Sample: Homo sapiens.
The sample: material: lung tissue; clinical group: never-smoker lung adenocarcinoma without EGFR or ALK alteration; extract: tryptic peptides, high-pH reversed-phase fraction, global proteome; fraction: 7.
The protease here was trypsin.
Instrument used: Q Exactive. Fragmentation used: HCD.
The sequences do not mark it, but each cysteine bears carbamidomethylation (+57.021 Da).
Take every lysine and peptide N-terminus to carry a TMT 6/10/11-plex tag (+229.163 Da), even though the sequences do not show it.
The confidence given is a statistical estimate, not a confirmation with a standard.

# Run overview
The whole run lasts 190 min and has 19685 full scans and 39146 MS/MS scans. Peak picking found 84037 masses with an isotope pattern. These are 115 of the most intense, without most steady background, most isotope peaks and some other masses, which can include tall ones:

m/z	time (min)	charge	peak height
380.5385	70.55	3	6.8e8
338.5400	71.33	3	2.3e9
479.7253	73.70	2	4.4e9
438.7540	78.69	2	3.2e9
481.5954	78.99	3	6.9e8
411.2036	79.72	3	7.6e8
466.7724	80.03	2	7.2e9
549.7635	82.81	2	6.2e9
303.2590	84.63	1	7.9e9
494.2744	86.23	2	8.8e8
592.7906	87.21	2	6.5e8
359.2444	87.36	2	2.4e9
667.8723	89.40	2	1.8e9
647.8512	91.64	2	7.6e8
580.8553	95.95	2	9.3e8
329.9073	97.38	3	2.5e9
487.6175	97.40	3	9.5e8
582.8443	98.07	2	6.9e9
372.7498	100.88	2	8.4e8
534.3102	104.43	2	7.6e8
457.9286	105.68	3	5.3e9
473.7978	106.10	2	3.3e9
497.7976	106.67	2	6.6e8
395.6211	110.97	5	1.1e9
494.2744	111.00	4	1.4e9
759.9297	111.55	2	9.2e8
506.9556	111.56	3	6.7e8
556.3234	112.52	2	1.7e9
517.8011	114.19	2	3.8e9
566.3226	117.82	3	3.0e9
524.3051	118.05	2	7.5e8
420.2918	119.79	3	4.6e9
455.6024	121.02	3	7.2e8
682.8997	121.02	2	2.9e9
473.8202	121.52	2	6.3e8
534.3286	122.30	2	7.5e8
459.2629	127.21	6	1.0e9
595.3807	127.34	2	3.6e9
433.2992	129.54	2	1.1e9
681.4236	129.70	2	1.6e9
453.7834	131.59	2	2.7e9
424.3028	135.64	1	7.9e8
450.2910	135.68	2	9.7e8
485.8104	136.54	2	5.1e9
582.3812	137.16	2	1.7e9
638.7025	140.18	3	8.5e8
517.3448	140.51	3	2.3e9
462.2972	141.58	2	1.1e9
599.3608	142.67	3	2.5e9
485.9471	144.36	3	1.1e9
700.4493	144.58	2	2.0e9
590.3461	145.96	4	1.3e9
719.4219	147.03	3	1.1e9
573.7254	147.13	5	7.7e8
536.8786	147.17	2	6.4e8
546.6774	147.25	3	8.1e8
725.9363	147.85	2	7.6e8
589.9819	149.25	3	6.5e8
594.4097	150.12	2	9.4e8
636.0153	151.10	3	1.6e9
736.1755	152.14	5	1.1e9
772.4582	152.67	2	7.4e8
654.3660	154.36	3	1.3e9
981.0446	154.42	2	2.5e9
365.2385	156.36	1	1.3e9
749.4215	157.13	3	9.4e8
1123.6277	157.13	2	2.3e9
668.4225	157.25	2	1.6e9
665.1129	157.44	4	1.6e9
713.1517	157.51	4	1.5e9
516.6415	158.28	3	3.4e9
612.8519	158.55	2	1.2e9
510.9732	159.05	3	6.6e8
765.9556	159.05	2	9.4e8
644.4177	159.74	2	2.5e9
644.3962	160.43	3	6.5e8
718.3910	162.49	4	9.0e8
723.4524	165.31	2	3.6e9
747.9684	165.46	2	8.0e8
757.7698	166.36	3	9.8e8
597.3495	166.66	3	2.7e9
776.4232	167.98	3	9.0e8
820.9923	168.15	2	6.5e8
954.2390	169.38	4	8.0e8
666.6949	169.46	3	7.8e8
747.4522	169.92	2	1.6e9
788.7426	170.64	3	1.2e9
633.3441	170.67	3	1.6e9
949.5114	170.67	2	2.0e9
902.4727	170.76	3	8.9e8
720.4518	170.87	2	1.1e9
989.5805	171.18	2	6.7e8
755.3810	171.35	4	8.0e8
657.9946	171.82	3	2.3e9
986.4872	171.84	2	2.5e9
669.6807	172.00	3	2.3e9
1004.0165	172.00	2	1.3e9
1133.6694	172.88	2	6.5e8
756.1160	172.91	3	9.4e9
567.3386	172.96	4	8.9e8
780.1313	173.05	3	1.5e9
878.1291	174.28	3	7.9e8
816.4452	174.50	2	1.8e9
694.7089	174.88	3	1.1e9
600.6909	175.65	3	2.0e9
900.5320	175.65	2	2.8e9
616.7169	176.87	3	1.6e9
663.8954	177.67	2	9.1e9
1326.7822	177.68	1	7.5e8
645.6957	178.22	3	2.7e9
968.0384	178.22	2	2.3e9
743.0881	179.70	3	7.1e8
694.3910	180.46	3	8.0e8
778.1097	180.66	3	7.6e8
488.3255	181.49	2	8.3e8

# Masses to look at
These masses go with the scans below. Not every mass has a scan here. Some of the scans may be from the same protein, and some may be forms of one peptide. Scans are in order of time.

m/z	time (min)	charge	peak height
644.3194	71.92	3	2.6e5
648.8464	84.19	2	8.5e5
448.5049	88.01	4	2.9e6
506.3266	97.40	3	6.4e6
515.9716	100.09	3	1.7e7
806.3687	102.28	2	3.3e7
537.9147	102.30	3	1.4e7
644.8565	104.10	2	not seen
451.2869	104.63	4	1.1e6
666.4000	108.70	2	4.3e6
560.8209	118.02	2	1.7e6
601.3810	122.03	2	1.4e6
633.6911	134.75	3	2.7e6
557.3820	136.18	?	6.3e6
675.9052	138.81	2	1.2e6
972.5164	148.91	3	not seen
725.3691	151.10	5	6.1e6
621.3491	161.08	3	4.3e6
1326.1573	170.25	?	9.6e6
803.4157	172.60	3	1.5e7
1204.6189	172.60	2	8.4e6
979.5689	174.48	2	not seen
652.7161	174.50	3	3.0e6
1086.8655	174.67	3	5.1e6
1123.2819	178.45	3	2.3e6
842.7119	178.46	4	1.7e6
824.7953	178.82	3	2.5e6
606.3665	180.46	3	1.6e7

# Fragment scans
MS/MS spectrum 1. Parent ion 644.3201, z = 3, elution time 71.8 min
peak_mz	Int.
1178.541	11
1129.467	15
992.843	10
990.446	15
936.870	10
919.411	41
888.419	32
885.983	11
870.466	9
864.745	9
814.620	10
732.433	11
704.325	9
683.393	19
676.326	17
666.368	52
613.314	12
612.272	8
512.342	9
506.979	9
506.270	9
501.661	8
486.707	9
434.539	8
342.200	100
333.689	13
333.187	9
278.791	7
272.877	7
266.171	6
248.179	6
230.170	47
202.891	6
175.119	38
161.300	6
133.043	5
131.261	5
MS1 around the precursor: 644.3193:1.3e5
Likeliest peptide: GAEGCSAGAQEPPRASR isolated at M+1 (fairly confident)
Protein: Protein Shroom2 (SHROOM2, Q13796)
Fragment ions: 175.119 [y1 +R] | 333.187 [y3 +AS] | 683.393 [y6 +PPR] | 342.200 [y6(2+)] | 506.270 [y9(2+) +AQE] | 704.325 [b5] | 919.411 [b8 +SAG] | 990.446 [b9 +A] | 666.368 [y6-NH3] | 333.689 [y6-NH3(2+)] | 676.326 [a5] | 133.043 [imm. C(cam)] | 230.170 [tag ion]

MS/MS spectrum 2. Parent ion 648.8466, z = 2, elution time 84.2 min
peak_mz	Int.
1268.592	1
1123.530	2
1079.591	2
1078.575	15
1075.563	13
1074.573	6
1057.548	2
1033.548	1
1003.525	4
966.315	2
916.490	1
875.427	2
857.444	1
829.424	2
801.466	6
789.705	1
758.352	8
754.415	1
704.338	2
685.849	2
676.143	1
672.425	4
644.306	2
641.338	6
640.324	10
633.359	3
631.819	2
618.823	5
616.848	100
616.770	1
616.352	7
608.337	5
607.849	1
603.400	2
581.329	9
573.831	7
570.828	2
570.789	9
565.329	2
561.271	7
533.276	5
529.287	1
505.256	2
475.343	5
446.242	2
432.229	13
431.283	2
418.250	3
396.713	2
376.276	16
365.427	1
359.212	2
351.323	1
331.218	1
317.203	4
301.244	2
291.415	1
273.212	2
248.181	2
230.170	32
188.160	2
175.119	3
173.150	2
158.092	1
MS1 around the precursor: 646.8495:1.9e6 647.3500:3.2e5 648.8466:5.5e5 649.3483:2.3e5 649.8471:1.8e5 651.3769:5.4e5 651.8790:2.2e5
Likeliest peptide: unidentified

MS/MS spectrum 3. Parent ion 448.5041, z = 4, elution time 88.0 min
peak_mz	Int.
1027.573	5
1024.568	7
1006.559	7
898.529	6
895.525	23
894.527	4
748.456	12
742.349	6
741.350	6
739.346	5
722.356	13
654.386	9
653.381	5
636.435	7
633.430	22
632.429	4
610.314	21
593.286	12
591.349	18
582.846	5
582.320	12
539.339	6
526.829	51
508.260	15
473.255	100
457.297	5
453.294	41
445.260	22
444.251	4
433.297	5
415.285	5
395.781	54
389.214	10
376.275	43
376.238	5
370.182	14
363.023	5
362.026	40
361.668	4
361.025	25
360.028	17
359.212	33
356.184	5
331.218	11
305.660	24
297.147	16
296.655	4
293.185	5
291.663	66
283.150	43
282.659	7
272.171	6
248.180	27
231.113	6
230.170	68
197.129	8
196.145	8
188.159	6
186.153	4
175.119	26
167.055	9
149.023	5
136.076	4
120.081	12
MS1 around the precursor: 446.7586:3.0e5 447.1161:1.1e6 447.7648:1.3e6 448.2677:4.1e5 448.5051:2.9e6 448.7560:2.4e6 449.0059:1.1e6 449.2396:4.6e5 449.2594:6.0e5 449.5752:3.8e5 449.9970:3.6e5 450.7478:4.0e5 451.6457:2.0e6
Likeliest peptide: ENHEFDGKK (confident)
Protein: Long-chain fatty acid transport protein 2 (SLC27A2, O14975)
Fragment ions: 376.275 [y1 +K] | 395.781 [y3(2+) +GK] | 453.294 [y4(2+) +D] | 526.829 [y5(2+) +F] | 591.349 [y6(2+) +E] | 359.212 [b1 +E] | 473.255 [b2 +N] | 610.314 [b3 +H] | 305.660 [b3(2+)] | 370.182 [b4(2+) +E] | 593.286 [b3-NH3] | 296.655 [b3-H2O(2+)] | 297.147 [b3-NH3(2+)] | 361.668 [b4-NH3(2+)] | 331.218 [a1] | 445.260 [a2] | 582.320 [a3] | 444.251 [parent-NH3(4+)] | 415.285 [int GK] | 120.081 [imm. F] | 230.170 [tag ion]

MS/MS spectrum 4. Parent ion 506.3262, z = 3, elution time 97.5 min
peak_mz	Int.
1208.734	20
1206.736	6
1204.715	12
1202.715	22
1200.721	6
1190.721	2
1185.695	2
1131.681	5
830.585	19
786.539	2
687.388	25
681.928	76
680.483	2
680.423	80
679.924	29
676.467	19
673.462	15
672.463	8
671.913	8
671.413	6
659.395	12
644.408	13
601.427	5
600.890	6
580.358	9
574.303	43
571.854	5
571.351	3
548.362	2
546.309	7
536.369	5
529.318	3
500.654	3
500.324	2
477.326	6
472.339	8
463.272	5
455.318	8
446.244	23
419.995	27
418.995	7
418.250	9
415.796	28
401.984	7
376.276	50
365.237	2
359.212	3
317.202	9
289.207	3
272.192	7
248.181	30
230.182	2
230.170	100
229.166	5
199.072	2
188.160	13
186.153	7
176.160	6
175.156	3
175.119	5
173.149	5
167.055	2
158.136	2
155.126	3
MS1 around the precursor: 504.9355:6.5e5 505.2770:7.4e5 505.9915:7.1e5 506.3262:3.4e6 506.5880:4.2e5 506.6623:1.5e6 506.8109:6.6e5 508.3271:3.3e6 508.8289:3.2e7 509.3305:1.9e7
Likeliest peptide: SEQLPKK (confident)
Protein: Peptidyl-prolyl cis-trans isomerase FKBP3 (FKBP3, Q00688)
Fragment ions: 376.276 [y1 +K] | 830.585 [y3 +PK] | 415.796 [y3(2+)] | 472.339 [y4(2+) +L] | 536.369 [y5(2+) +Q] | 600.890 [y6(2+) +E] | 317.202 [b1 +S] | 446.244 [b2 +E] | 574.303 [b3 +Q] | 687.388 [b4 +L] | 571.351 [b6(2+) +PK] | 289.207 [a1] | 418.250 [a2] | 546.309 [a3] | 659.395 [a4] | 500.324 [parent-H2O(3+)] | 500.654 [parent-NH3(3+)] | 230.170 [tag ion]

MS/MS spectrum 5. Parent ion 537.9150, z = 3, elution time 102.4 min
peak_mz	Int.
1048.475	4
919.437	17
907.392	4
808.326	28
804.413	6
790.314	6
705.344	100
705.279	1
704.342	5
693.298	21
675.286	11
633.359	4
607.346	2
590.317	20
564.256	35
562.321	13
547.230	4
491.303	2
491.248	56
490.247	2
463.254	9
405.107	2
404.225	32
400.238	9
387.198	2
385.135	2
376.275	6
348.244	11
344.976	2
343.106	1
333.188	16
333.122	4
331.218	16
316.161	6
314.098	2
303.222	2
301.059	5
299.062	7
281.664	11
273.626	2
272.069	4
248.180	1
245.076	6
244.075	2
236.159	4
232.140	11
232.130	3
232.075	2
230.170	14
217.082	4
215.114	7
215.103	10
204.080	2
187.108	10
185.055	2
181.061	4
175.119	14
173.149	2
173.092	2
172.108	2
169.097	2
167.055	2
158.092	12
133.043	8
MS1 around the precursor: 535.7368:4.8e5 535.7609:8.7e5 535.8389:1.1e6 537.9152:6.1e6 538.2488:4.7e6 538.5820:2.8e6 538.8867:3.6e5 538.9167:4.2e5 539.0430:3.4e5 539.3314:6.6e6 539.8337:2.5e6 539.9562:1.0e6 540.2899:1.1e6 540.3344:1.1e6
Likeliest peptide: TCVDVDECATGR (confident)
Protein: Nephronectin (NPNT, Q6UXI9)
Fragment ions: 175.119 [y1 +R] | 232.140 [y2 +G] | 333.188 [y3 +T] | 404.225 [y4 +A] | 564.256 [y5 +C] | 693.298 [y6 +E] | 808.326 [y7 +D] | 907.392 [y8 +V] | 331.218 [b1 +T] | 491.248 [b2 +C] | 590.317 [b3 +V] | 705.344 [b4 +D] | 804.413 [b5 +V] | 919.437 [b6 +D] | 1048.475 [b7 +E] | 158.092 [y1-NH3] | 215.114 [y2-NH3] | 316.161 [y3-NH3] | 387.198 [y4-NH3] | 547.230 [y5-NH3] | 273.626 [y5-H2O(2+)] | 675.286 [y6-H2O] | 790.314 [y7-H2O] | 303.222 [a1] | 463.254 [a2] | 562.321 [a3] | 173.092 [int AT] | 187.108 [int VD-CO] | 204.080 [int CA-CO] | 215.103 [int VD] | 217.082 [int DE-CO] | 232.075 [int CA] | 245.076 [int DE] | 333.122 [int CAT] | 405.107 [int DEC] | 133.043 [imm. C(cam)] | 230.170 [tag ion]

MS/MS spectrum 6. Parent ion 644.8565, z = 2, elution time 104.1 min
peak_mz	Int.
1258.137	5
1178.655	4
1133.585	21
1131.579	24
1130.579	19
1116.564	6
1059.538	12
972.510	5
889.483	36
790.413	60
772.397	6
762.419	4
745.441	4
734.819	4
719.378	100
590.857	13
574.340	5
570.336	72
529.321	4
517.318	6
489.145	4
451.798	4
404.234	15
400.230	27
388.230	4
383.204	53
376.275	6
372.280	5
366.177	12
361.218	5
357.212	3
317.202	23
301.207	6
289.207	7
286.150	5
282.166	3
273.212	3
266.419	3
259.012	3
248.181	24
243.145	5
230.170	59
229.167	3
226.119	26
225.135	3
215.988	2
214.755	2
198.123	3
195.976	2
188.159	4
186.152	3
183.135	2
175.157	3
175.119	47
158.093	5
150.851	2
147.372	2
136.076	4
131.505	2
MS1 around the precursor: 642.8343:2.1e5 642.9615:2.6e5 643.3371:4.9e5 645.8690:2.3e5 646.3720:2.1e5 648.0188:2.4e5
Likeliest peptide: SSLSDAVPQR (confident)
Protein: SURP and G-patch domain-containing protein 2 (SUGP2, Q8IX01)
Fragment ions: 175.119 [y1 +R] | 400.230 [y3 +PQ] | 570.336 [y5 +AV] | 772.397 [y7 +SD] | 972.510 [y9 +SL] | 317.202 [b1 +S] | 404.234 [b2 +S] | 517.318 [b3 +L] | 719.378 [b5 +SD] | 790.413 [b6 +A] | 889.483 [b7 +V] | 158.093 [y1-NH3] | 286.150 [y2-NH3] | 383.204 [y3-NH3] | 289.207 [a1] | 762.419 [a6] | 198.123 [int PQ-CO] | 226.119 [int PQ] | 230.170 [tag ion]

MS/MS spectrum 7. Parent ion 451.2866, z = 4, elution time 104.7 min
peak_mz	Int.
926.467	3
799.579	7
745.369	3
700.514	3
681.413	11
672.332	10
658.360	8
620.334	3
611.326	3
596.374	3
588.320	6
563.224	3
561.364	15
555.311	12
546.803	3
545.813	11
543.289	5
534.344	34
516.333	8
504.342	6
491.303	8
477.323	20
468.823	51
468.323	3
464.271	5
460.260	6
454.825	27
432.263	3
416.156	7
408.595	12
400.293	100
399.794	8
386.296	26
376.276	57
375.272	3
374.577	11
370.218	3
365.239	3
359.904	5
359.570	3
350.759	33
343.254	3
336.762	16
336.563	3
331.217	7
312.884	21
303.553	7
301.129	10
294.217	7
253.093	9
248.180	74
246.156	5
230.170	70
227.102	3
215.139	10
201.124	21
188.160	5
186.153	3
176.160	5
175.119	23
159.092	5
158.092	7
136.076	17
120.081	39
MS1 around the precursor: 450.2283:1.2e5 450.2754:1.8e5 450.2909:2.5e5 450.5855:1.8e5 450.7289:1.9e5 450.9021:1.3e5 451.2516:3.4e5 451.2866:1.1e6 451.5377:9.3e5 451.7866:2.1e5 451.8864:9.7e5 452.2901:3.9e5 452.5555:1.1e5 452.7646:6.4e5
Likeliest peptide: KLVHANFGTK (confident)
Protein: Transferrin receptor protein 1 (TFRC, P02786)
Fragment ions: 376.276 [y1 +K] | 477.323 [y2 +T] | 534.344 [y3 +G] | 681.413 [y4 +F] | 294.217 [b1(2+) +K] | 700.514 [b2 +L] | 350.759 [b2(2+)] | 799.579 [b3 +V] | 400.293 [b3(2+)] | 468.823 [b4(2+) +H] | 312.884 [b4(3+)] | 504.342 [b5(2+) +A] | 336.563 [b5(3+)] | 561.364 [b6(2+) +N] | 374.577 [b6(3+)] | 516.333 [y3-H2O] | 120.081 [imm. F] | 230.170 [tag ion]

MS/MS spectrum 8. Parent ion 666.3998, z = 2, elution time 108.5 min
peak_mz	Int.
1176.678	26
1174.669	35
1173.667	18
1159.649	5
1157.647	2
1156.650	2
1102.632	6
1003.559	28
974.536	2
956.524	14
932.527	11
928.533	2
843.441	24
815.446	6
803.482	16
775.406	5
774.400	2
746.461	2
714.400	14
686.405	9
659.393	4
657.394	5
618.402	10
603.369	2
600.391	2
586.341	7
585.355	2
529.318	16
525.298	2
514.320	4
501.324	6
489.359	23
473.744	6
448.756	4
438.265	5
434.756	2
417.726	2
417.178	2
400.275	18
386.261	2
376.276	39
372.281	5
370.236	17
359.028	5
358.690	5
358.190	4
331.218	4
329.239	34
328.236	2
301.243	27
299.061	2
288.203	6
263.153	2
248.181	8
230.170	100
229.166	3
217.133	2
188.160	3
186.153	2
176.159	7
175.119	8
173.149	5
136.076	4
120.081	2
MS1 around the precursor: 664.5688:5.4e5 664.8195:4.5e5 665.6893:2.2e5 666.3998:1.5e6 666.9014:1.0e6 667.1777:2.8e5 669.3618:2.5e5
Likeliest peptide: VAEGQELK (confident)
Protein: Delta(14)-sterol reductase TM7SF2 (TM7SF2, O76062)
Fragment ions: 376.276 [y1 +K] | 489.359 [y2 +L] | 618.402 [y3 +E] | 746.461 [y4 +Q] | 803.482 [y5 +G] | 932.527 [y6 +E] | 1003.559 [y7 +A] | 329.239 [b1 +V] | 400.275 [b2 +A] | 529.318 [b3 +E] | 586.341 [b4 +G] | 714.400 [b5 +Q] | 843.441 [b6 +E] | 956.524 [b7 +L] | 600.391 [y3-H2O] | 301.243 [a1] | 372.281 [a2] | 501.324 [a3] | 686.405 [a5] | 815.446 [a6] | 928.533 [a7] | 657.394 [parent-H2O(2+)] | 230.170 [tag ion]

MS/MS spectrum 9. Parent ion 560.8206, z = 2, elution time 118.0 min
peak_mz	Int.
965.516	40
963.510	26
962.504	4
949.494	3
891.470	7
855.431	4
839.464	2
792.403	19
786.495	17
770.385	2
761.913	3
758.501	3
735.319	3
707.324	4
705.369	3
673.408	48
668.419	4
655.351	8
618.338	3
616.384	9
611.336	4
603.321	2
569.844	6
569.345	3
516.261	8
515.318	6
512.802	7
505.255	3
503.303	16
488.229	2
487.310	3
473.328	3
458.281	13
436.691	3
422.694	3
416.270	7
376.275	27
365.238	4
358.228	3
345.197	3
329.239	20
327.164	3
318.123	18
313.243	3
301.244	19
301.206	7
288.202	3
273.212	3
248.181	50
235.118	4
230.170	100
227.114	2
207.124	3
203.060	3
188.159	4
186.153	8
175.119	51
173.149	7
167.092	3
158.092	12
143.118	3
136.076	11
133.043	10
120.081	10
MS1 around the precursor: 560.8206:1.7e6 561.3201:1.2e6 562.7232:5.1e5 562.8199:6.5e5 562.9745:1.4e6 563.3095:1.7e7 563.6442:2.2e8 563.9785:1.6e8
Likeliest peptide: VSSIGLCR (confident)
Protein: Nephronectin (NPNT, Q6UXI9)
Fragment ions: 175.119 [y1 +R] | 505.255 [y4 +GLC] | 618.338 [y5 +I] | 705.369 [y6 +S] | 792.403 [y7 +S] | 329.239 [b1 +V] | 416.270 [b2 +S] | 503.303 [b3 +S] | 616.384 [b4 +I] | 673.408 [b5 +G] | 786.495 [b6 +L] | 158.092 [y1-NH3] | 318.123 [y2-NH3] | 488.229 [y4-NH3] | 301.244 [a1] | 758.501 [a6] | 133.043 [imm. C(cam)] | 230.170 [tag ion]

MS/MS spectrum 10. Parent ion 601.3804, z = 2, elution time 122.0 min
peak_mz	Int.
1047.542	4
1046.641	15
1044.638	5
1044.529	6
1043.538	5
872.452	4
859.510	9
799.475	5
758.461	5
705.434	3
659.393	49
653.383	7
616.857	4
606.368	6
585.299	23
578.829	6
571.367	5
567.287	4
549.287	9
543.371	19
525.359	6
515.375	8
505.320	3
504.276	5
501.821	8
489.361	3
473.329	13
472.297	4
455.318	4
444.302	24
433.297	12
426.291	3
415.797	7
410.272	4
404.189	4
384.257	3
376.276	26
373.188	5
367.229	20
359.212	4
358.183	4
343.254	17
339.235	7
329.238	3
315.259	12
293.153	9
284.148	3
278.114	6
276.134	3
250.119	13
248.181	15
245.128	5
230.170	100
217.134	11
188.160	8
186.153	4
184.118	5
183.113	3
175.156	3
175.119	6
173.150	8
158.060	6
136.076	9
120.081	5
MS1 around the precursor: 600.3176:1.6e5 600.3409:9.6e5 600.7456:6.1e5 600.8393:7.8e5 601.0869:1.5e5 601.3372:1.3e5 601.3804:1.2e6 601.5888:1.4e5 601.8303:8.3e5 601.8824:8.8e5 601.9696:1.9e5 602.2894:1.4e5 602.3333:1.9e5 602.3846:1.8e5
Likeliest peptide: ITVPEGK (fairly confident)
Protein: Procollagen C-endopeptidase enhancer 2 (PCOLCE2, Q9UKZ9)
Fragment ions: 376.276 [y1 +K] | 433.297 [y2 +G] | 659.393 [y4 +PE] | 758.461 [y5 +V] | 859.510 [y6 +T] | 343.254 [b1 +I] | 444.302 [b2 +T] | 543.371 [b3 +V] | 426.291 [b2-H2O] | 525.359 [b3-H2O] | 315.259 [a1] | 515.375 [a3] | 230.170 [tag ion]

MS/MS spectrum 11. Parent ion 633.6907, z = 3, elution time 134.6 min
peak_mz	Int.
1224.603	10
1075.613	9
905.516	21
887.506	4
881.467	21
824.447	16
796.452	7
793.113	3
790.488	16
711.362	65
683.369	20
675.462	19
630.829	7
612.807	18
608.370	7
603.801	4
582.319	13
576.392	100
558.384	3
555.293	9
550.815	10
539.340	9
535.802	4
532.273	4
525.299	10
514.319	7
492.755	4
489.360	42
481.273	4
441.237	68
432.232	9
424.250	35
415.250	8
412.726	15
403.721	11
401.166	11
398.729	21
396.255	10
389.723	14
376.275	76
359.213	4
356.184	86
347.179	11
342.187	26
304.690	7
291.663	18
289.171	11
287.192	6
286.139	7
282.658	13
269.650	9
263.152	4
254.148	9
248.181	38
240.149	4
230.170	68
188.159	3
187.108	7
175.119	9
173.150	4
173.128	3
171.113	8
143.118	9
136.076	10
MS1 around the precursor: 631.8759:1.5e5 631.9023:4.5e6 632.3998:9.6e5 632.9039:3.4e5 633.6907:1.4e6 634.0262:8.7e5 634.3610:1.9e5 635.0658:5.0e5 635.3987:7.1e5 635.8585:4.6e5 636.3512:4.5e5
Likeliest peptide: GHTGEIGLDDVSLK (confident)
Protein: Nephronectin (NPNT, Q6UXI9)
Fragment ions: 376.275 [y1 +K] | 489.360 [y2 +L] | 576.392 [y3 +S] | 675.462 [y4 +V] | 790.488 [y5 +D] | 905.516 [y6 +D] | 1075.613 [y8 +GL] | 287.192 [b1 +G] | 424.250 [b2 +H] | 525.299 [b3 +T] | 263.152 [b3(2+)] | 582.319 [b4 +G] | 291.663 [b4(2+)] | 711.362 [b5 +E] | 356.184 [b5(2+)] | 824.447 [b6 +I] | 412.726 [b6(2+)] | 881.467 [b7 +G] | 441.237 [b7(2+)] | 555.293 [b9(2+) +LD] | 1224.603 [b10 +D] | 612.807 [b10(2+)] | 558.384 [y3-H2O] | 887.506 [y6-H2O] | 254.148 [b3-H2O(2+)] | 282.658 [b4-H2O(2+)] | 347.179 [b5-H2O(2+)] | 403.721 [b6-H2O(2+)] | 432.232 [b7-H2O(2+)] | 603.801 [b10-H2O(2+)] | 396.255 [a2] | 683.369 [a5] | 796.452 [a6] | 143.118 [int IG-CO] | 171.113 [int IG] | 187.108 [int VS] | 286.139 [int GLD] | 401.166 [int GLDD] | 230.170 [tag ion]

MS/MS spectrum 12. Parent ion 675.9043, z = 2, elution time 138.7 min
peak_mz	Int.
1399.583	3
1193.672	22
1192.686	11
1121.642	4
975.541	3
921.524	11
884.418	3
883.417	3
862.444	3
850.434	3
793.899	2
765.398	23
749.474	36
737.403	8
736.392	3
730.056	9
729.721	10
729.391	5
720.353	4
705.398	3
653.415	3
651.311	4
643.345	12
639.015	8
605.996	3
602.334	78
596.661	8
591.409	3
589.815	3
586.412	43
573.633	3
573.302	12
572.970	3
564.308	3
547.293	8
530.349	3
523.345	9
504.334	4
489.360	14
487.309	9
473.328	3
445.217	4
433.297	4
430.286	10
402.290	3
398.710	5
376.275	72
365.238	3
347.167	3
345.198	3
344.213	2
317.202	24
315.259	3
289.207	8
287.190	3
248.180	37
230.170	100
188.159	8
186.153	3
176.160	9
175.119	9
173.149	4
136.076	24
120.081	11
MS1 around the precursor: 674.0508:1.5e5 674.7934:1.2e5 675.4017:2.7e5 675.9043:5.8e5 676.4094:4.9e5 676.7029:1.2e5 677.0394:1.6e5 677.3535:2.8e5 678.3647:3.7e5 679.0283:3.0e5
Likeliest peptide: SLGDYPLK (confident)
Protein: Protein phosphatase 1L (PPM1L, Q5SGD2)
Fragment ions: 376.275 [y1 +K] | 489.360 [y2 +L] | 586.412 [y3 +P] | 749.474 [y4 +Y] | 921.524 [y6 +GD] | 317.202 [b1 +S] | 430.286 [b2 +L] | 487.309 [b3 +G] | 602.334 [b4 +D] | 765.398 [b5 +Y] | 862.444 [b6 +P] | 975.541 [b7 +L] | 289.207 [a1] | 402.290 [a2] | 737.403 [a5] | 136.076 [imm. Y] | 230.170 [tag ion]

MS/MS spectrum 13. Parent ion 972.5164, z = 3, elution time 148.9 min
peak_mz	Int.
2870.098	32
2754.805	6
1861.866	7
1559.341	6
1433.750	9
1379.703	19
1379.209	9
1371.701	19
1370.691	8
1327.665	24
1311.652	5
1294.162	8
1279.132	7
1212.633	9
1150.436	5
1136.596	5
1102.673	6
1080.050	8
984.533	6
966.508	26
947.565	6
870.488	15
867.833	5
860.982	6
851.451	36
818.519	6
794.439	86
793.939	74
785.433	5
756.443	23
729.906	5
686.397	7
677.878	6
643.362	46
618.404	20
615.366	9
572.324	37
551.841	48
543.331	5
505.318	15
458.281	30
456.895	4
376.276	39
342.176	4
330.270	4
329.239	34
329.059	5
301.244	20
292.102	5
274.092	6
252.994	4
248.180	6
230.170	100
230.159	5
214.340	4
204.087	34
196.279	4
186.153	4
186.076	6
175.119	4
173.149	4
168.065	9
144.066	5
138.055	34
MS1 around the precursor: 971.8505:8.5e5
Likeliest peptide: VENALNNLDDGASPGDRQSLLEK isolated at M+2 (confident)
Protein: Protein Shroom2 (SHROOM2, Q13796)
Fragment ions: 376.276 [y1 +K] | 505.318 [y2 +E] | 618.404 [y3 +L] | 818.519 [y5 +SL] | 1102.673 [y7 +RQ] | 551.841 [y7(2+)] | 686.397 [y10(2+) +PGD] | 729.906 [y11(2+) +S] | 793.939 [y13(2+) +GA] | 851.451 [y14(2+) +D] | 329.239 [b1 +V] | 458.281 [b2 +E] | 572.324 [b3 +N] | 643.362 [b4 +A] | 756.443 [b5 +L] | 870.488 [b6 +N] | 984.533 [b7 +N] | 1212.633 [b9 +LD] | 1327.665 [b10 +D] | 543.331 [y7-NH3(2+)] | 677.878 [y10-NH3(2+)] | 301.244 [a1] | 615.366 [a4] | 342.176 [int LNN] | 230.170 [tag ion] | 794.439 [y13(2+) M+1]

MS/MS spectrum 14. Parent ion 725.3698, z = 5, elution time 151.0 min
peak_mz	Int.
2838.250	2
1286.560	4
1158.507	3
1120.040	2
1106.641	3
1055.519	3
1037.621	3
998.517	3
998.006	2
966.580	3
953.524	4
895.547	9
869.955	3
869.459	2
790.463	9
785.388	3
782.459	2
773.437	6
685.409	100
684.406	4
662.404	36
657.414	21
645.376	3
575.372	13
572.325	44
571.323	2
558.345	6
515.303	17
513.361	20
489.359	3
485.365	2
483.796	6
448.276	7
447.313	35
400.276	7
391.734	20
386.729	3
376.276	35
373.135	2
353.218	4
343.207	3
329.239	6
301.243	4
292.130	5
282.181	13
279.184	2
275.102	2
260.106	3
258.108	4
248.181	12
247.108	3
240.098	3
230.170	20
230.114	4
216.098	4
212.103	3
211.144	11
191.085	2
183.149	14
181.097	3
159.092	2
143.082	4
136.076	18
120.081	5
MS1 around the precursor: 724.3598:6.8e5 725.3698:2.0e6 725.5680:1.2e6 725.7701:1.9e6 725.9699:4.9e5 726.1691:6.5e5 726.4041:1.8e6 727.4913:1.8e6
Likeliest peptide: VADGLPLAASMQEDEQSGRDLQQYQSQAK isolated at M+1 (confident)
Protein: Vesicle-trafficking protein SEC22b (SEC22B, O75396)
Fragment ions: 376.276 [y1 +K] | 447.313 [y2 +A] | 575.372 [y3 +Q] | 662.404 [y4 +S] | 790.463 [y5 +Q] | 953.524 [y6 +Y] | 869.459 [y13(2+)] | 998.006 [y15(2+) +EQ] | 1055.519 [y16(2+) +D] | 1120.040 [y17(2+) +E] | 329.239 [b1 +V] | 400.276 [b2 +A] | 515.303 [b3 +D] | 572.325 [b4 +G] | 685.409 [b5 +L] | 782.459 [b6 +P] | 895.547 [b7 +L] | 966.580 [b8 +A] | 1037.621 [b9 +A] | 558.345 [y3-NH3] | 645.376 [y4-NH3] | 773.437 [y5-NH3] | 386.729 [y5-H2O(2+)] | 1106.641 [b10-H2O] | 301.243 [a1] | 657.414 [a5] | 143.082 [int AA] | 183.149 [int LP-CO] | 211.144 [int LP] | 212.103 [int AAS-H2O] | 216.098 [int QS] | 230.114 [int AAS] | 240.098 [int QE-H2O] | 258.108 [int QE] | 260.106 [int MQ] | 282.181 [int PLA] | 292.130 [int QY] | 353.218 [int PLAA] | 373.135 [int QED] | 136.076 [imm. Y] | 230.170 [tag ion] | 869.955 [y13(2+) M+1]

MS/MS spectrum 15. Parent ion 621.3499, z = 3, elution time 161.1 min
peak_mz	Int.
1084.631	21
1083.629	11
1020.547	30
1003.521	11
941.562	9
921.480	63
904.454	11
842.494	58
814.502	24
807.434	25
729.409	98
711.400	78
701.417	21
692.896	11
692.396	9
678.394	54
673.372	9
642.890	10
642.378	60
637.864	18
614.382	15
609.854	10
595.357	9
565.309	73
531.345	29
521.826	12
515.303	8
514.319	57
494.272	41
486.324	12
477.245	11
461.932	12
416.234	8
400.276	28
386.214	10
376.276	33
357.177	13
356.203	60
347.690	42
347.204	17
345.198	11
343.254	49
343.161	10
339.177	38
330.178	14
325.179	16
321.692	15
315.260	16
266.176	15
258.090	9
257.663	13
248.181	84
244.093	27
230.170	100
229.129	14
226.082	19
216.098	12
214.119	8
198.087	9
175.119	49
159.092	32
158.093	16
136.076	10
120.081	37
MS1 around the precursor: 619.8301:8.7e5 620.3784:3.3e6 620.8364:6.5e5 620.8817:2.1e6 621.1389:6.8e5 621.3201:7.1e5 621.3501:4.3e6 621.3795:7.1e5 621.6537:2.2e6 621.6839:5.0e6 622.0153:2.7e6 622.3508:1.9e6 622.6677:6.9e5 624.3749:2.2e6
Likeliest peptide: IGNQSLVNELAFTAR (confident)
Protein: Delta(3,5)-Delta(2,4)-dienoyl-CoA isomerase, mitochondrial (ECH1, Q13011)
Fragment ions: 175.119 [y1 +R] | 347.204 [y3 +TA] | 494.272 [y4 +F] | 565.309 [y5 +A] | 678.394 [y6 +L] | 807.434 [y7 +E] | 921.480 [y8 +N] | 1020.547 [y9 +V] | 343.254 [b1 +I] | 400.276 [b2 +G] | 514.319 [b3 +N] | 642.378 [b4 +Q] | 729.409 [b5 +S] | 842.494 [b6 +L] | 941.562 [b7 +V] | 158.093 [y1-NH3] | 229.129 [y2-NH3] | 330.178 [y3-NH3] | 477.245 [y4-NH3] | 904.454 [y8-NH3] | 1003.521 [y9-NH3] | 711.400 [b5-H2O] | 315.260 [a1] | 486.324 [a3] | 614.382 [a4] | 701.417 [a5] | 814.502 [a6] | 198.087 [int QS-H2O] | 214.119 [int VN] | 216.098 [int QS] | 226.082 [int NE-H2O] | 244.093 [int NE] | 343.161 [int VNE] | 357.177 [int NEL] | 120.081 [imm. F] | 230.170 [tag ion]

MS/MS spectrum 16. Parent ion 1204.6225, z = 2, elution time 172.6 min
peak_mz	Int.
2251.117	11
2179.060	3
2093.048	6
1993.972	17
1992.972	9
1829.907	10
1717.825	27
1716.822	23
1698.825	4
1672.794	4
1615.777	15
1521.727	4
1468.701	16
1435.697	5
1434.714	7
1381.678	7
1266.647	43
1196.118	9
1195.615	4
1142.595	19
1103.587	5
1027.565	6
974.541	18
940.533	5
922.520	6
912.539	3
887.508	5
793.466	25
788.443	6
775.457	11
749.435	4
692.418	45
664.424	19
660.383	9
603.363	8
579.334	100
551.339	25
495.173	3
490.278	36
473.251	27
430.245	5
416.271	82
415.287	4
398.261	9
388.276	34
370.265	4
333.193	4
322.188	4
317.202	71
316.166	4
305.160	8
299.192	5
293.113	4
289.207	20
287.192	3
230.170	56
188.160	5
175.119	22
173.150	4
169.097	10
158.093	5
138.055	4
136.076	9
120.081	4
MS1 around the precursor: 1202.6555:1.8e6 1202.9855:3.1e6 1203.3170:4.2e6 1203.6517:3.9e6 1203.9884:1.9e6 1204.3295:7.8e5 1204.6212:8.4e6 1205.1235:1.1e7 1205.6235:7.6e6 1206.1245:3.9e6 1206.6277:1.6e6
Likeliest peptide: SVYITFSDYESVQGLPAFR (confident)
Protein: Lysosome membrane protein 2 (SCARB2, Q14108)
Fragment ions: 175.119 [y1 +R] | 322.188 [y2 +F] | 490.278 [y4 +PA] | 603.363 [y5 +L] | 660.383 [y6 +G] | 788.443 [y7 +Q] | 887.508 [y8 +V] | 974.541 [y9 +S] | 1103.587 [y10 +E] | 1266.647 [y11 +Y] | 1381.678 [y12 +D] | 1468.701 [y13 +S] | 1615.777 [y14 +F] | 1716.822 [y15 +T] | 1829.907 [y16 +I] | 1992.972 [y17 +Y] | 317.202 [b1 +S] | 416.271 [b2 +V] | 579.334 [b3 +Y] | 692.418 [b4 +I] | 793.466 [b5 +T] | 940.533 [b6 +F] | 1027.565 [b7 +S] | 1142.595 [b8 +D] | 1521.727 [b11 +YES] | 158.093 [y1-NH3] | 305.160 [y2-NH3] | 473.251 [y4-NH3] | 1698.825 [y15-H2O] | 398.261 [b2-H2O] | 775.457 [b5-H2O] | 922.520 [b6-H2O] | 289.207 [a1] | 388.276 [a2] | 551.339 [a3] | 664.424 [a4] | 912.539 [a6] | 1195.615 [parent-H2O(2+)] | 1196.118 [parent-NH3(2+)] | 169.097 [int PA] | 293.113 [int YE] | 316.166 [int PAF] | 495.173 [int SDYE] | 120.081 [imm. F] | 136.076 [imm. Y] | 230.170 [tag ion] | 1717.825 [y15 M+1] | 1993.972 [y17 M+1]

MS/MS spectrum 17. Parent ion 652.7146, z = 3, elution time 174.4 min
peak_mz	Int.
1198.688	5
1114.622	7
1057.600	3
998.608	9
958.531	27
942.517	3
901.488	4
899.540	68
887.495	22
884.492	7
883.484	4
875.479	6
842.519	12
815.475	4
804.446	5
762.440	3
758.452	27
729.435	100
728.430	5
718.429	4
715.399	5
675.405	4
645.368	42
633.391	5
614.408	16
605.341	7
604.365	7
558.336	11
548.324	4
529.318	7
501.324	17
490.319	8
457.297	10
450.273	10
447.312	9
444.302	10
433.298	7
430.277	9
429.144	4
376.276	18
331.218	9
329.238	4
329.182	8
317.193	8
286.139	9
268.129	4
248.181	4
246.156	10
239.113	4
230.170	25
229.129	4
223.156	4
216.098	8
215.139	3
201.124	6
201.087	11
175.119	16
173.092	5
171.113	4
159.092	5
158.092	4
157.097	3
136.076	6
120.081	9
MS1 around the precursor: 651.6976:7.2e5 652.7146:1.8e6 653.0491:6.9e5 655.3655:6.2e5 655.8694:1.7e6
Likeliest peptide: TIGLDIGVAEISQLAAR (confident)
Protein: Zinc finger protein 318 (ZNF318, Q5VUA4)
Fragment ions: 175.119 [y1 +R] | 246.156 [y2 +A] | 317.193 [y3 +A] | 430.277 [y4 +L] | 558.336 [y5 +Q] | 645.368 [y6 +S] | 758.452 [y7 +I] | 887.495 [y8 +E] | 958.531 [y9 +A] | 1057.600 [y10 +V] | 1114.622 [y11 +G] | 331.218 [b1 +T] | 444.302 [b2 +I] | 501.324 [b3 +G] | 614.408 [b4 +L] | 729.435 [b5 +D] | 842.519 [b6 +I] | 899.540 [b7 +G] | 998.608 [b8 +V] | 1198.688 [b10 +AE] | 158.092 [y1-NH3] | 229.129 [y2-NH3] | 157.097 [int GV] | 171.113 [int IG] | 173.092 [int AE-CO] | 201.087 [int AE] | 201.124 [int IS] | 216.098 [int SQ] | 286.139 [int GLD] | 329.182 [int ISQ] | 230.170 [tag ion]

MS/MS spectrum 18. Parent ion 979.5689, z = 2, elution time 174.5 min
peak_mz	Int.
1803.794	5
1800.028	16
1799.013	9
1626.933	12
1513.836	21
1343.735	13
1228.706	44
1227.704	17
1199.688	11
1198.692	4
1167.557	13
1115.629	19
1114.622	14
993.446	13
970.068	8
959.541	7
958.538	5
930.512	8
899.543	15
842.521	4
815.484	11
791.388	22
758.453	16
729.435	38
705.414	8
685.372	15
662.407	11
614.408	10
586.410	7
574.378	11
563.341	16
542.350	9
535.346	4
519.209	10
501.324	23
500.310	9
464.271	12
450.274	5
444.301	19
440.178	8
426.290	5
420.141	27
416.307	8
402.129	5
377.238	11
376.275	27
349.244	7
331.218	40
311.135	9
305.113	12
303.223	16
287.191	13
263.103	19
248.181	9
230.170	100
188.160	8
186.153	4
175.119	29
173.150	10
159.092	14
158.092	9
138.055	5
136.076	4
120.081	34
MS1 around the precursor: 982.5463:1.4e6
Likeliest peptide: TIGLDIGVAEISQLAAR isolated at M+2 (confident)
Protein: Zinc finger protein 318 (ZNF318, Q5VUA4)
Fragment ions: 175.119 [y1 +R] | 758.453 [y7] | 958.538 [y9 +AE] | 1114.622 [y11 +GV] | 1227.704 [y12 +I] | 331.218 [b1 +T] | 444.301 [b2 +I] | 501.324 [b3 +G] | 614.408 [b4 +L] | 729.435 [b5 +D] | 842.521 [b6 +I] | 899.543 [b7 +G] | 1198.692 [b10 +VAE] | 158.092 [y1-NH3] | 426.290 [b2-H2O] | 303.223 [a1] | 416.307 [a2] | 586.410 [a4] | 230.170 [tag ion] | 959.541 [y9 M+1] | 1115.629 [y11 M+1] | 1199.688 [b10 M+1] | 1228.706 [y12 M+1]

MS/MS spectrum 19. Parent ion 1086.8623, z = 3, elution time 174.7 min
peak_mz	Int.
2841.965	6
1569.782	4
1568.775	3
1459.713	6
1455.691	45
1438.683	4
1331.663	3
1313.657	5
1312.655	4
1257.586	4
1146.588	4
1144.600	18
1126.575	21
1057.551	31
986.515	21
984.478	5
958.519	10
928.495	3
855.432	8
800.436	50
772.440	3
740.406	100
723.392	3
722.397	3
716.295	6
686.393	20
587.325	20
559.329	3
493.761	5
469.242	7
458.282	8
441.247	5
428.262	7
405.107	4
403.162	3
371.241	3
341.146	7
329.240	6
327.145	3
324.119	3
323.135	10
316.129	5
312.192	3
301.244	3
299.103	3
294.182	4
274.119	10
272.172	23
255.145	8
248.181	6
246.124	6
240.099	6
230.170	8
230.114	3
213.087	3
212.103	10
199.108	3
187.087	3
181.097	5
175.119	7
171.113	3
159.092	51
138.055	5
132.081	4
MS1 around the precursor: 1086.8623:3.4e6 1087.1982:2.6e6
Likeliest peptide: VEEVNWASWEQTLPTLCEDPSGAGVPR isolated at M+2 (fairly confident); else VEEVNWASWEQ(deam)TLPTLCEDPSGAGVPR isolated at M+1 (doubtful)
A deamidated peptide is hard to tell from a heavier isotope of the unmodified one.
Protein: Transient receptor potential cation channel subfamily V member 2 (TRPV2, Q9Y5S1)
Fragment ions (best match): 175.119 [y1 +R] | 272.172 [y2 +P] | 371.241 [y3 +V] | 428.262 [y4 +G] | 740.406 [y8] | 855.432 [y9 +D] | 984.478 [y10 +E] | 1257.586 [y12 +LC] | 1455.691 [y14 +PT] | 1568.775 [y15 +L] | 329.240 [b1 +V] | 458.282 [b2 +E] | 587.325 [b3 +E] | 686.393 [b4 +V] | 800.436 [b5 +N] | 986.515 [b6 +W] | 1057.551 [b7 +A] | 1459.713 [b10 +SWE] | 255.145 [y2-NH3] | 722.397 [y8-H2O] | 1126.575 [b8-H2O] | 1312.655 [b9-H2O] | 301.244 [a1] | 559.329 [a3] | 772.440 [a5] | 958.519 [a6] | 171.113 [int PT-CO] | 181.097 [int PT-H2O] | 199.108 [int PT] | 212.103 [int QT-H2O] | 213.087 [int DP] | 230.114 [int QT] | 246.124 [int SW-CO] | 274.119 [int SW] | 294.182 [int TLP-H2O] | 312.192 [int TLP] | 316.129 [int WE] | 403.162 [int SWE] | 405.107 [int CED] | 469.242 [int PSGAGV] | 716.295 [int PTLCED] | 159.092 [imm. W] | 230.170 [tag ion] | 1313.657 [b9-H2O M+1] | 1569.782 [y15 M+1]

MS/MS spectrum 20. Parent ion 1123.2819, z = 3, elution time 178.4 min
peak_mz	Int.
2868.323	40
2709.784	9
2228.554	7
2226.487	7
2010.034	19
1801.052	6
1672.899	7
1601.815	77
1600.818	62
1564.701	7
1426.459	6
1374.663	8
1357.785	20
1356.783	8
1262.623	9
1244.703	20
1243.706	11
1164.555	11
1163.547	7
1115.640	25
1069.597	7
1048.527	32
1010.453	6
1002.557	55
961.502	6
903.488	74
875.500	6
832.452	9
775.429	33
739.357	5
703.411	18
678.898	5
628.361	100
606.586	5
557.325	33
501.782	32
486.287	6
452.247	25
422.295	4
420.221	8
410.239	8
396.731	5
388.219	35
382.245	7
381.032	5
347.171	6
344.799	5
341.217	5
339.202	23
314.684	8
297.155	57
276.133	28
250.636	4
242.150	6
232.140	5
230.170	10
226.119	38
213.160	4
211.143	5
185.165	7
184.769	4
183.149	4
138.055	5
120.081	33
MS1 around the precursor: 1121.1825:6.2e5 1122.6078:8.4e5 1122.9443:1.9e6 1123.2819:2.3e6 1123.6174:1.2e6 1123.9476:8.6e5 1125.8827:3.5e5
Likeliest peptide: QAGAAFQVLQLPQALPIQVDSEEGLLSTGR isolated at M+2 (confident)
Protein: Protocadherin-12 (PCDH12, Q9NPG4)
Fragment ions: 232.140 [y2 +GR] | 420.221 [y4 +ST] | 703.411 [y7 +GLL] | 832.452 [y8 +E] | 961.502 [y9 +E] | 1048.527 [y10 +S] | 1163.547 [y11 +D] | 1262.623 [y12 +V] | 1600.818 [y15 +PIQ] | 2010.034 [y19] | 486.287 [b3 +QAG] | 557.325 [b4 +A] | 628.361 [b5 +A] | 775.429 [b6 +F] | 903.488 [b7 +Q] | 1002.557 [b8 +V] | 1115.640 [b9 +L] | 1243.706 [b10 +Q] | 1356.783 [b11 +L] | 183.149 [int LP-CO] | 185.165 [int VL-CO] | 211.143 [int LP] | 213.160 [int VL] | 226.119 [int PQ] | 242.150 [int LQ] | 276.133 [int FQ] | 297.155 [int PQA] | 339.202 [int QLP] | 341.217 [int QVL] | 347.171 [int AFQ] | 410.239 [int LPQA] | 120.081 [imm. F] | 230.170 [tag ion] | 1164.555 [y11 M+1] | 1244.703 [b10 M+1] | 1357.785 [b11 M+1] | 1601.815 [y15 M+1]

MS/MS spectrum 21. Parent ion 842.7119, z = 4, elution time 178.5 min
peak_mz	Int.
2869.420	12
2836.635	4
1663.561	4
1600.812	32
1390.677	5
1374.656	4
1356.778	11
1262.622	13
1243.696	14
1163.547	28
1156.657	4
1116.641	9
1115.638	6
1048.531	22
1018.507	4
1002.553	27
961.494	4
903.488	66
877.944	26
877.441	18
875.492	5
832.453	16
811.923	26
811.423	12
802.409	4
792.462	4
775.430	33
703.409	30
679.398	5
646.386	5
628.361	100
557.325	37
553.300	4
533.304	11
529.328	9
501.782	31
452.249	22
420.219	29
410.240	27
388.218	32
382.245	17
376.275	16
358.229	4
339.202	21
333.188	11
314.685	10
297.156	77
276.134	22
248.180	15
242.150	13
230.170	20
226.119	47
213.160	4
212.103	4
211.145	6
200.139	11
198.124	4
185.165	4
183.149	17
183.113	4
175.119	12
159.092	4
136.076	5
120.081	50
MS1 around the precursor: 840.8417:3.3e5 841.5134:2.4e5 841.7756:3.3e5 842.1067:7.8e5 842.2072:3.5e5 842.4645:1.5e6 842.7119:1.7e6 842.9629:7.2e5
Likeliest peptide: QAGAAFQVLQLPQALPIQVDSEEGLLSTGR isolated at M+2 (fairly confident)
Protein: Protocadherin-12 (PCDH12, Q9NPG4)
Fragment ions: 175.119 [y1 +R] | 333.188 [y3 +TG] | 420.219 [y4 +S] | 533.304 [y5 +L] | 646.386 [y6 +L] | 703.409 [y7 +G] | 832.453 [y8 +E] | 961.494 [y9 +E] | 1048.531 [y10 +S] | 1163.547 [y11 +D] | 1262.622 [y12 +V] | 1390.677 [y13 +Q] | 1600.812 [y15 +PI] | 358.229 [b1 +Q] | 557.325 [b4 +AGA] | 628.361 [b5 +A] | 775.430 [b6 +F] | 903.488 [b7 +Q] | 1002.553 [b8 +V] | 1115.638 [b9 +L] | 1243.696 [b10 +Q] | 1356.778 [b11 +L] | 529.328 [a4] | 875.492 [a7] | 183.149 [int LP-CO] | 185.165 [int VL-CO] | 198.124 [int PQ-CO] | 211.145 [int LP] | 213.160 [int VL] | 226.119 [int PQ] | 242.150 [int LQ] | 276.134 [int FQ] | 297.156 [int PQA] | 339.202 [int QLP] | 410.240 [int LPQA] | 553.300 [int PIQVD] | 120.081 [imm. F] | 230.170 [tag ion] | 1116.641 [b9 M+1]

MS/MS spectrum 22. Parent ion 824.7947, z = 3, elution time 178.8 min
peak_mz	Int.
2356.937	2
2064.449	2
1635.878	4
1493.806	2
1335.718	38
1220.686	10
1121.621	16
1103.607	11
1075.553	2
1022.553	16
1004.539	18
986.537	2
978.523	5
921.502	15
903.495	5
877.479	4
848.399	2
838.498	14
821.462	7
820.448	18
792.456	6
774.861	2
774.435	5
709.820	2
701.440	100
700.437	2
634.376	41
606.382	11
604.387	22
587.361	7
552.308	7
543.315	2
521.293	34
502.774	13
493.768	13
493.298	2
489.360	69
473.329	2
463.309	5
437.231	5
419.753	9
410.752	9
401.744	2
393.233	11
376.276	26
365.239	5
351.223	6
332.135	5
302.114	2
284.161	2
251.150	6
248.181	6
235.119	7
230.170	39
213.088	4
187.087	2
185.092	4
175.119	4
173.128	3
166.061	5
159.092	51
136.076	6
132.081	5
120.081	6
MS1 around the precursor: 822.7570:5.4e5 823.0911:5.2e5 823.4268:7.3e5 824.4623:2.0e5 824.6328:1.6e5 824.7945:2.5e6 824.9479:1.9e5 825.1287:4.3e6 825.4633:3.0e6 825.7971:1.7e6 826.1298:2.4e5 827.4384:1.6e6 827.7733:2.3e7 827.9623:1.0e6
Likeliest peptide: YQIWTTVVDWIHPDLK (confident)
Protein: Complement factor I (CFI, P05156)
Fragment ions: 376.276 [y1 +K] | 489.360 [y2 +L] | 604.387 [y3 +D] | 701.440 [y4 +P] | 351.223 [y4(2+)] | 838.498 [y5 +H] | 419.753 [y5(2+)] | 393.233 [b1 +Y] | 521.293 [b2 +Q] | 634.376 [b3 +I] | 820.448 [b4 +W] | 921.502 [b5 +T] | 1022.553 [b6 +T] | 1121.621 [b7 +V] | 1220.686 [b8 +V] | 1335.718 [b9 +D] | 587.361 [y3-NH3] | 410.752 [y5-H2O(2+)] | 903.495 [b5-H2O] | 1004.539 [b6-H2O] | 1103.607 [b7-H2O] | 365.239 [a1] | 493.298 [a2] | 606.382 [a3] | 792.456 [a4] | 185.092 [int PD-CO] | 213.088 [int PD] | 235.119 [int HP] | 251.150 [int IH] | 302.114 [int DW] | 437.231 [int WIH] | 136.076 [imm. Y] | 159.092 [imm. W] | 230.170 [tag ion]

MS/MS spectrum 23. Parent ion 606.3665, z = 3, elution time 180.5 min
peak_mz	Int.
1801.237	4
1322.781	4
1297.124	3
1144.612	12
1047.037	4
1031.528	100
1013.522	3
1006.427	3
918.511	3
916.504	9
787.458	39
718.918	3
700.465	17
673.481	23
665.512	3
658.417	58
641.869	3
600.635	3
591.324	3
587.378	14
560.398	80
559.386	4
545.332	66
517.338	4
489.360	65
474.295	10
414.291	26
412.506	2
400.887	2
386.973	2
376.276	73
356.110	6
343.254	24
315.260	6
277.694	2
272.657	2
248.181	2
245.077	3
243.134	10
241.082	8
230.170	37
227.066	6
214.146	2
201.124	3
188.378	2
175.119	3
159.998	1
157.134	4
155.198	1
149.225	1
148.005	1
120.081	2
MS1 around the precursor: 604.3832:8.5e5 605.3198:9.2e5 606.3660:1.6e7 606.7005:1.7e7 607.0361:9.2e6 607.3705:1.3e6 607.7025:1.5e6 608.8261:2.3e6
Likeliest peptide: LAMLEEDLLALK (confident)
Protein: 3-hydroxyisobutyryl-CoA hydrolase, mitochondrial (HIBCH, Q6NVY1)
Fragment ions: 376.276 [y1 +K] | 489.360 [y2 +L] | 560.398 [y3 +A] | 673.481 [y4 +L] | 343.254 [b1 +L] | 414.291 [b2 +A] | 545.332 [b3 +M] | 658.417 [b4 +L] | 787.458 [b5 +E] | 916.504 [b6 +E] | 1031.528 [b7 +D] | 1144.612 [b8 +L] | 1013.522 [b7-H2O] | 315.260 [a1] | 517.338 [a3] | 227.066 [int ED-H2O] | 243.134 [int LE] | 245.077 [int ED] | 230.170 [tag ion]

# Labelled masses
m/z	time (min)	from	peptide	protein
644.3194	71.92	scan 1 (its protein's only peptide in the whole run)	GAEGCSAGAQEPPRASR isolated at M+1	SHROOM2 (rests on one peptide)
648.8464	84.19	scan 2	no label	-
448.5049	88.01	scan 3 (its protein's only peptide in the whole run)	ENHEFDGKK	SLC27A2 (rests on one peptide)
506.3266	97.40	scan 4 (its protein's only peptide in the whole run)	SEQLPKK	FKBP3 (rests on one peptide)
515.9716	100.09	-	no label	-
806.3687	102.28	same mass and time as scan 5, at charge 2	TCVDVDECATGR	NPNT
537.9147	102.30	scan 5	TCVDVDECATGR	NPNT
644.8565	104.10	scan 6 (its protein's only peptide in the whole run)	SSLSDAVPQR	SUGP2 (rests on one peptide)
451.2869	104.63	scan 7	KLVHANFGTK	TFRC
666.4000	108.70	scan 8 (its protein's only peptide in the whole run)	VAEGQELK	TM7SF2 (rests on one peptide)
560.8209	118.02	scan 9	VSSIGLCR	NPNT
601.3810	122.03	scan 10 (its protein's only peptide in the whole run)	ITVPEGK	PCOLCE2 (rests on one peptide)
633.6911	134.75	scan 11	GHTGEIGLDDVSLK	NPNT
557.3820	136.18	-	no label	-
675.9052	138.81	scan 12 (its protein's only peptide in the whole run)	SLGDYPLK	PPM1L (rests on one peptide)
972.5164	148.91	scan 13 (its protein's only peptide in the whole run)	VENALNNLDDGASPGDRQSLLEK isolated at M+2	SHROOM2 (rests on one peptide)
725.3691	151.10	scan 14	VADGLPLAASMQEDEQSGRDLQQYQSQAK isolated at M+1	SEC22B
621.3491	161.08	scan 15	IGNQSLVNELAFTAR	ECH1
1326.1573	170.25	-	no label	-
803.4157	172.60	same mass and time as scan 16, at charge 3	SVYITFSDYESVQGLPAFR	SCARB2
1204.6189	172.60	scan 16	SVYITFSDYESVQGLPAFR	SCARB2
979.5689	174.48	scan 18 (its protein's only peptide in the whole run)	TIGLDIGVAEISQLAAR isolated at M+2	ZNF318 (rests on one peptide)
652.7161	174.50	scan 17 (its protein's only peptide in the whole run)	TIGLDIGVAEISQLAAR	ZNF318 (rests on one peptide)
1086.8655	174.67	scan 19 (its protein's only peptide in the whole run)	VEEVNWASWEQTLPTLCEDPSGAGVPR isolated at M+2	TRPV2 (rests on one peptide)
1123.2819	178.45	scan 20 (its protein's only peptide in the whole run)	QAGAAFQVLQLPQALPIQVDSEEGLLSTGR isolated at M+2	PCDH12 (rests on one peptide)
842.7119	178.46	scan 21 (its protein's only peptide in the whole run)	QAGAAFQVLQLPQALPIQVDSEEGLLSTGR isolated at M+2	PCDH12 (rests on one peptide)
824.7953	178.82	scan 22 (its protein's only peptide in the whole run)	YQIWTTVVDWIHPDLK	CFI (rests on one peptide)
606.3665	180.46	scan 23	LAMLEEDLLALK	HIBCH

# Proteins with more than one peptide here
- Scans 1 and 13: 2 peptides of Protein Shroom2 (SHROOM2, Q13796). These scans cover residues 541-557 and 1512-1534 of its 1616 residues.
- Scans 5, 9 and 11: 3 peptides of Nephronectin (NPNT, Q6UXI9). These scans cover residues 30-37, 166-177 and 544-557 of its 565 residues.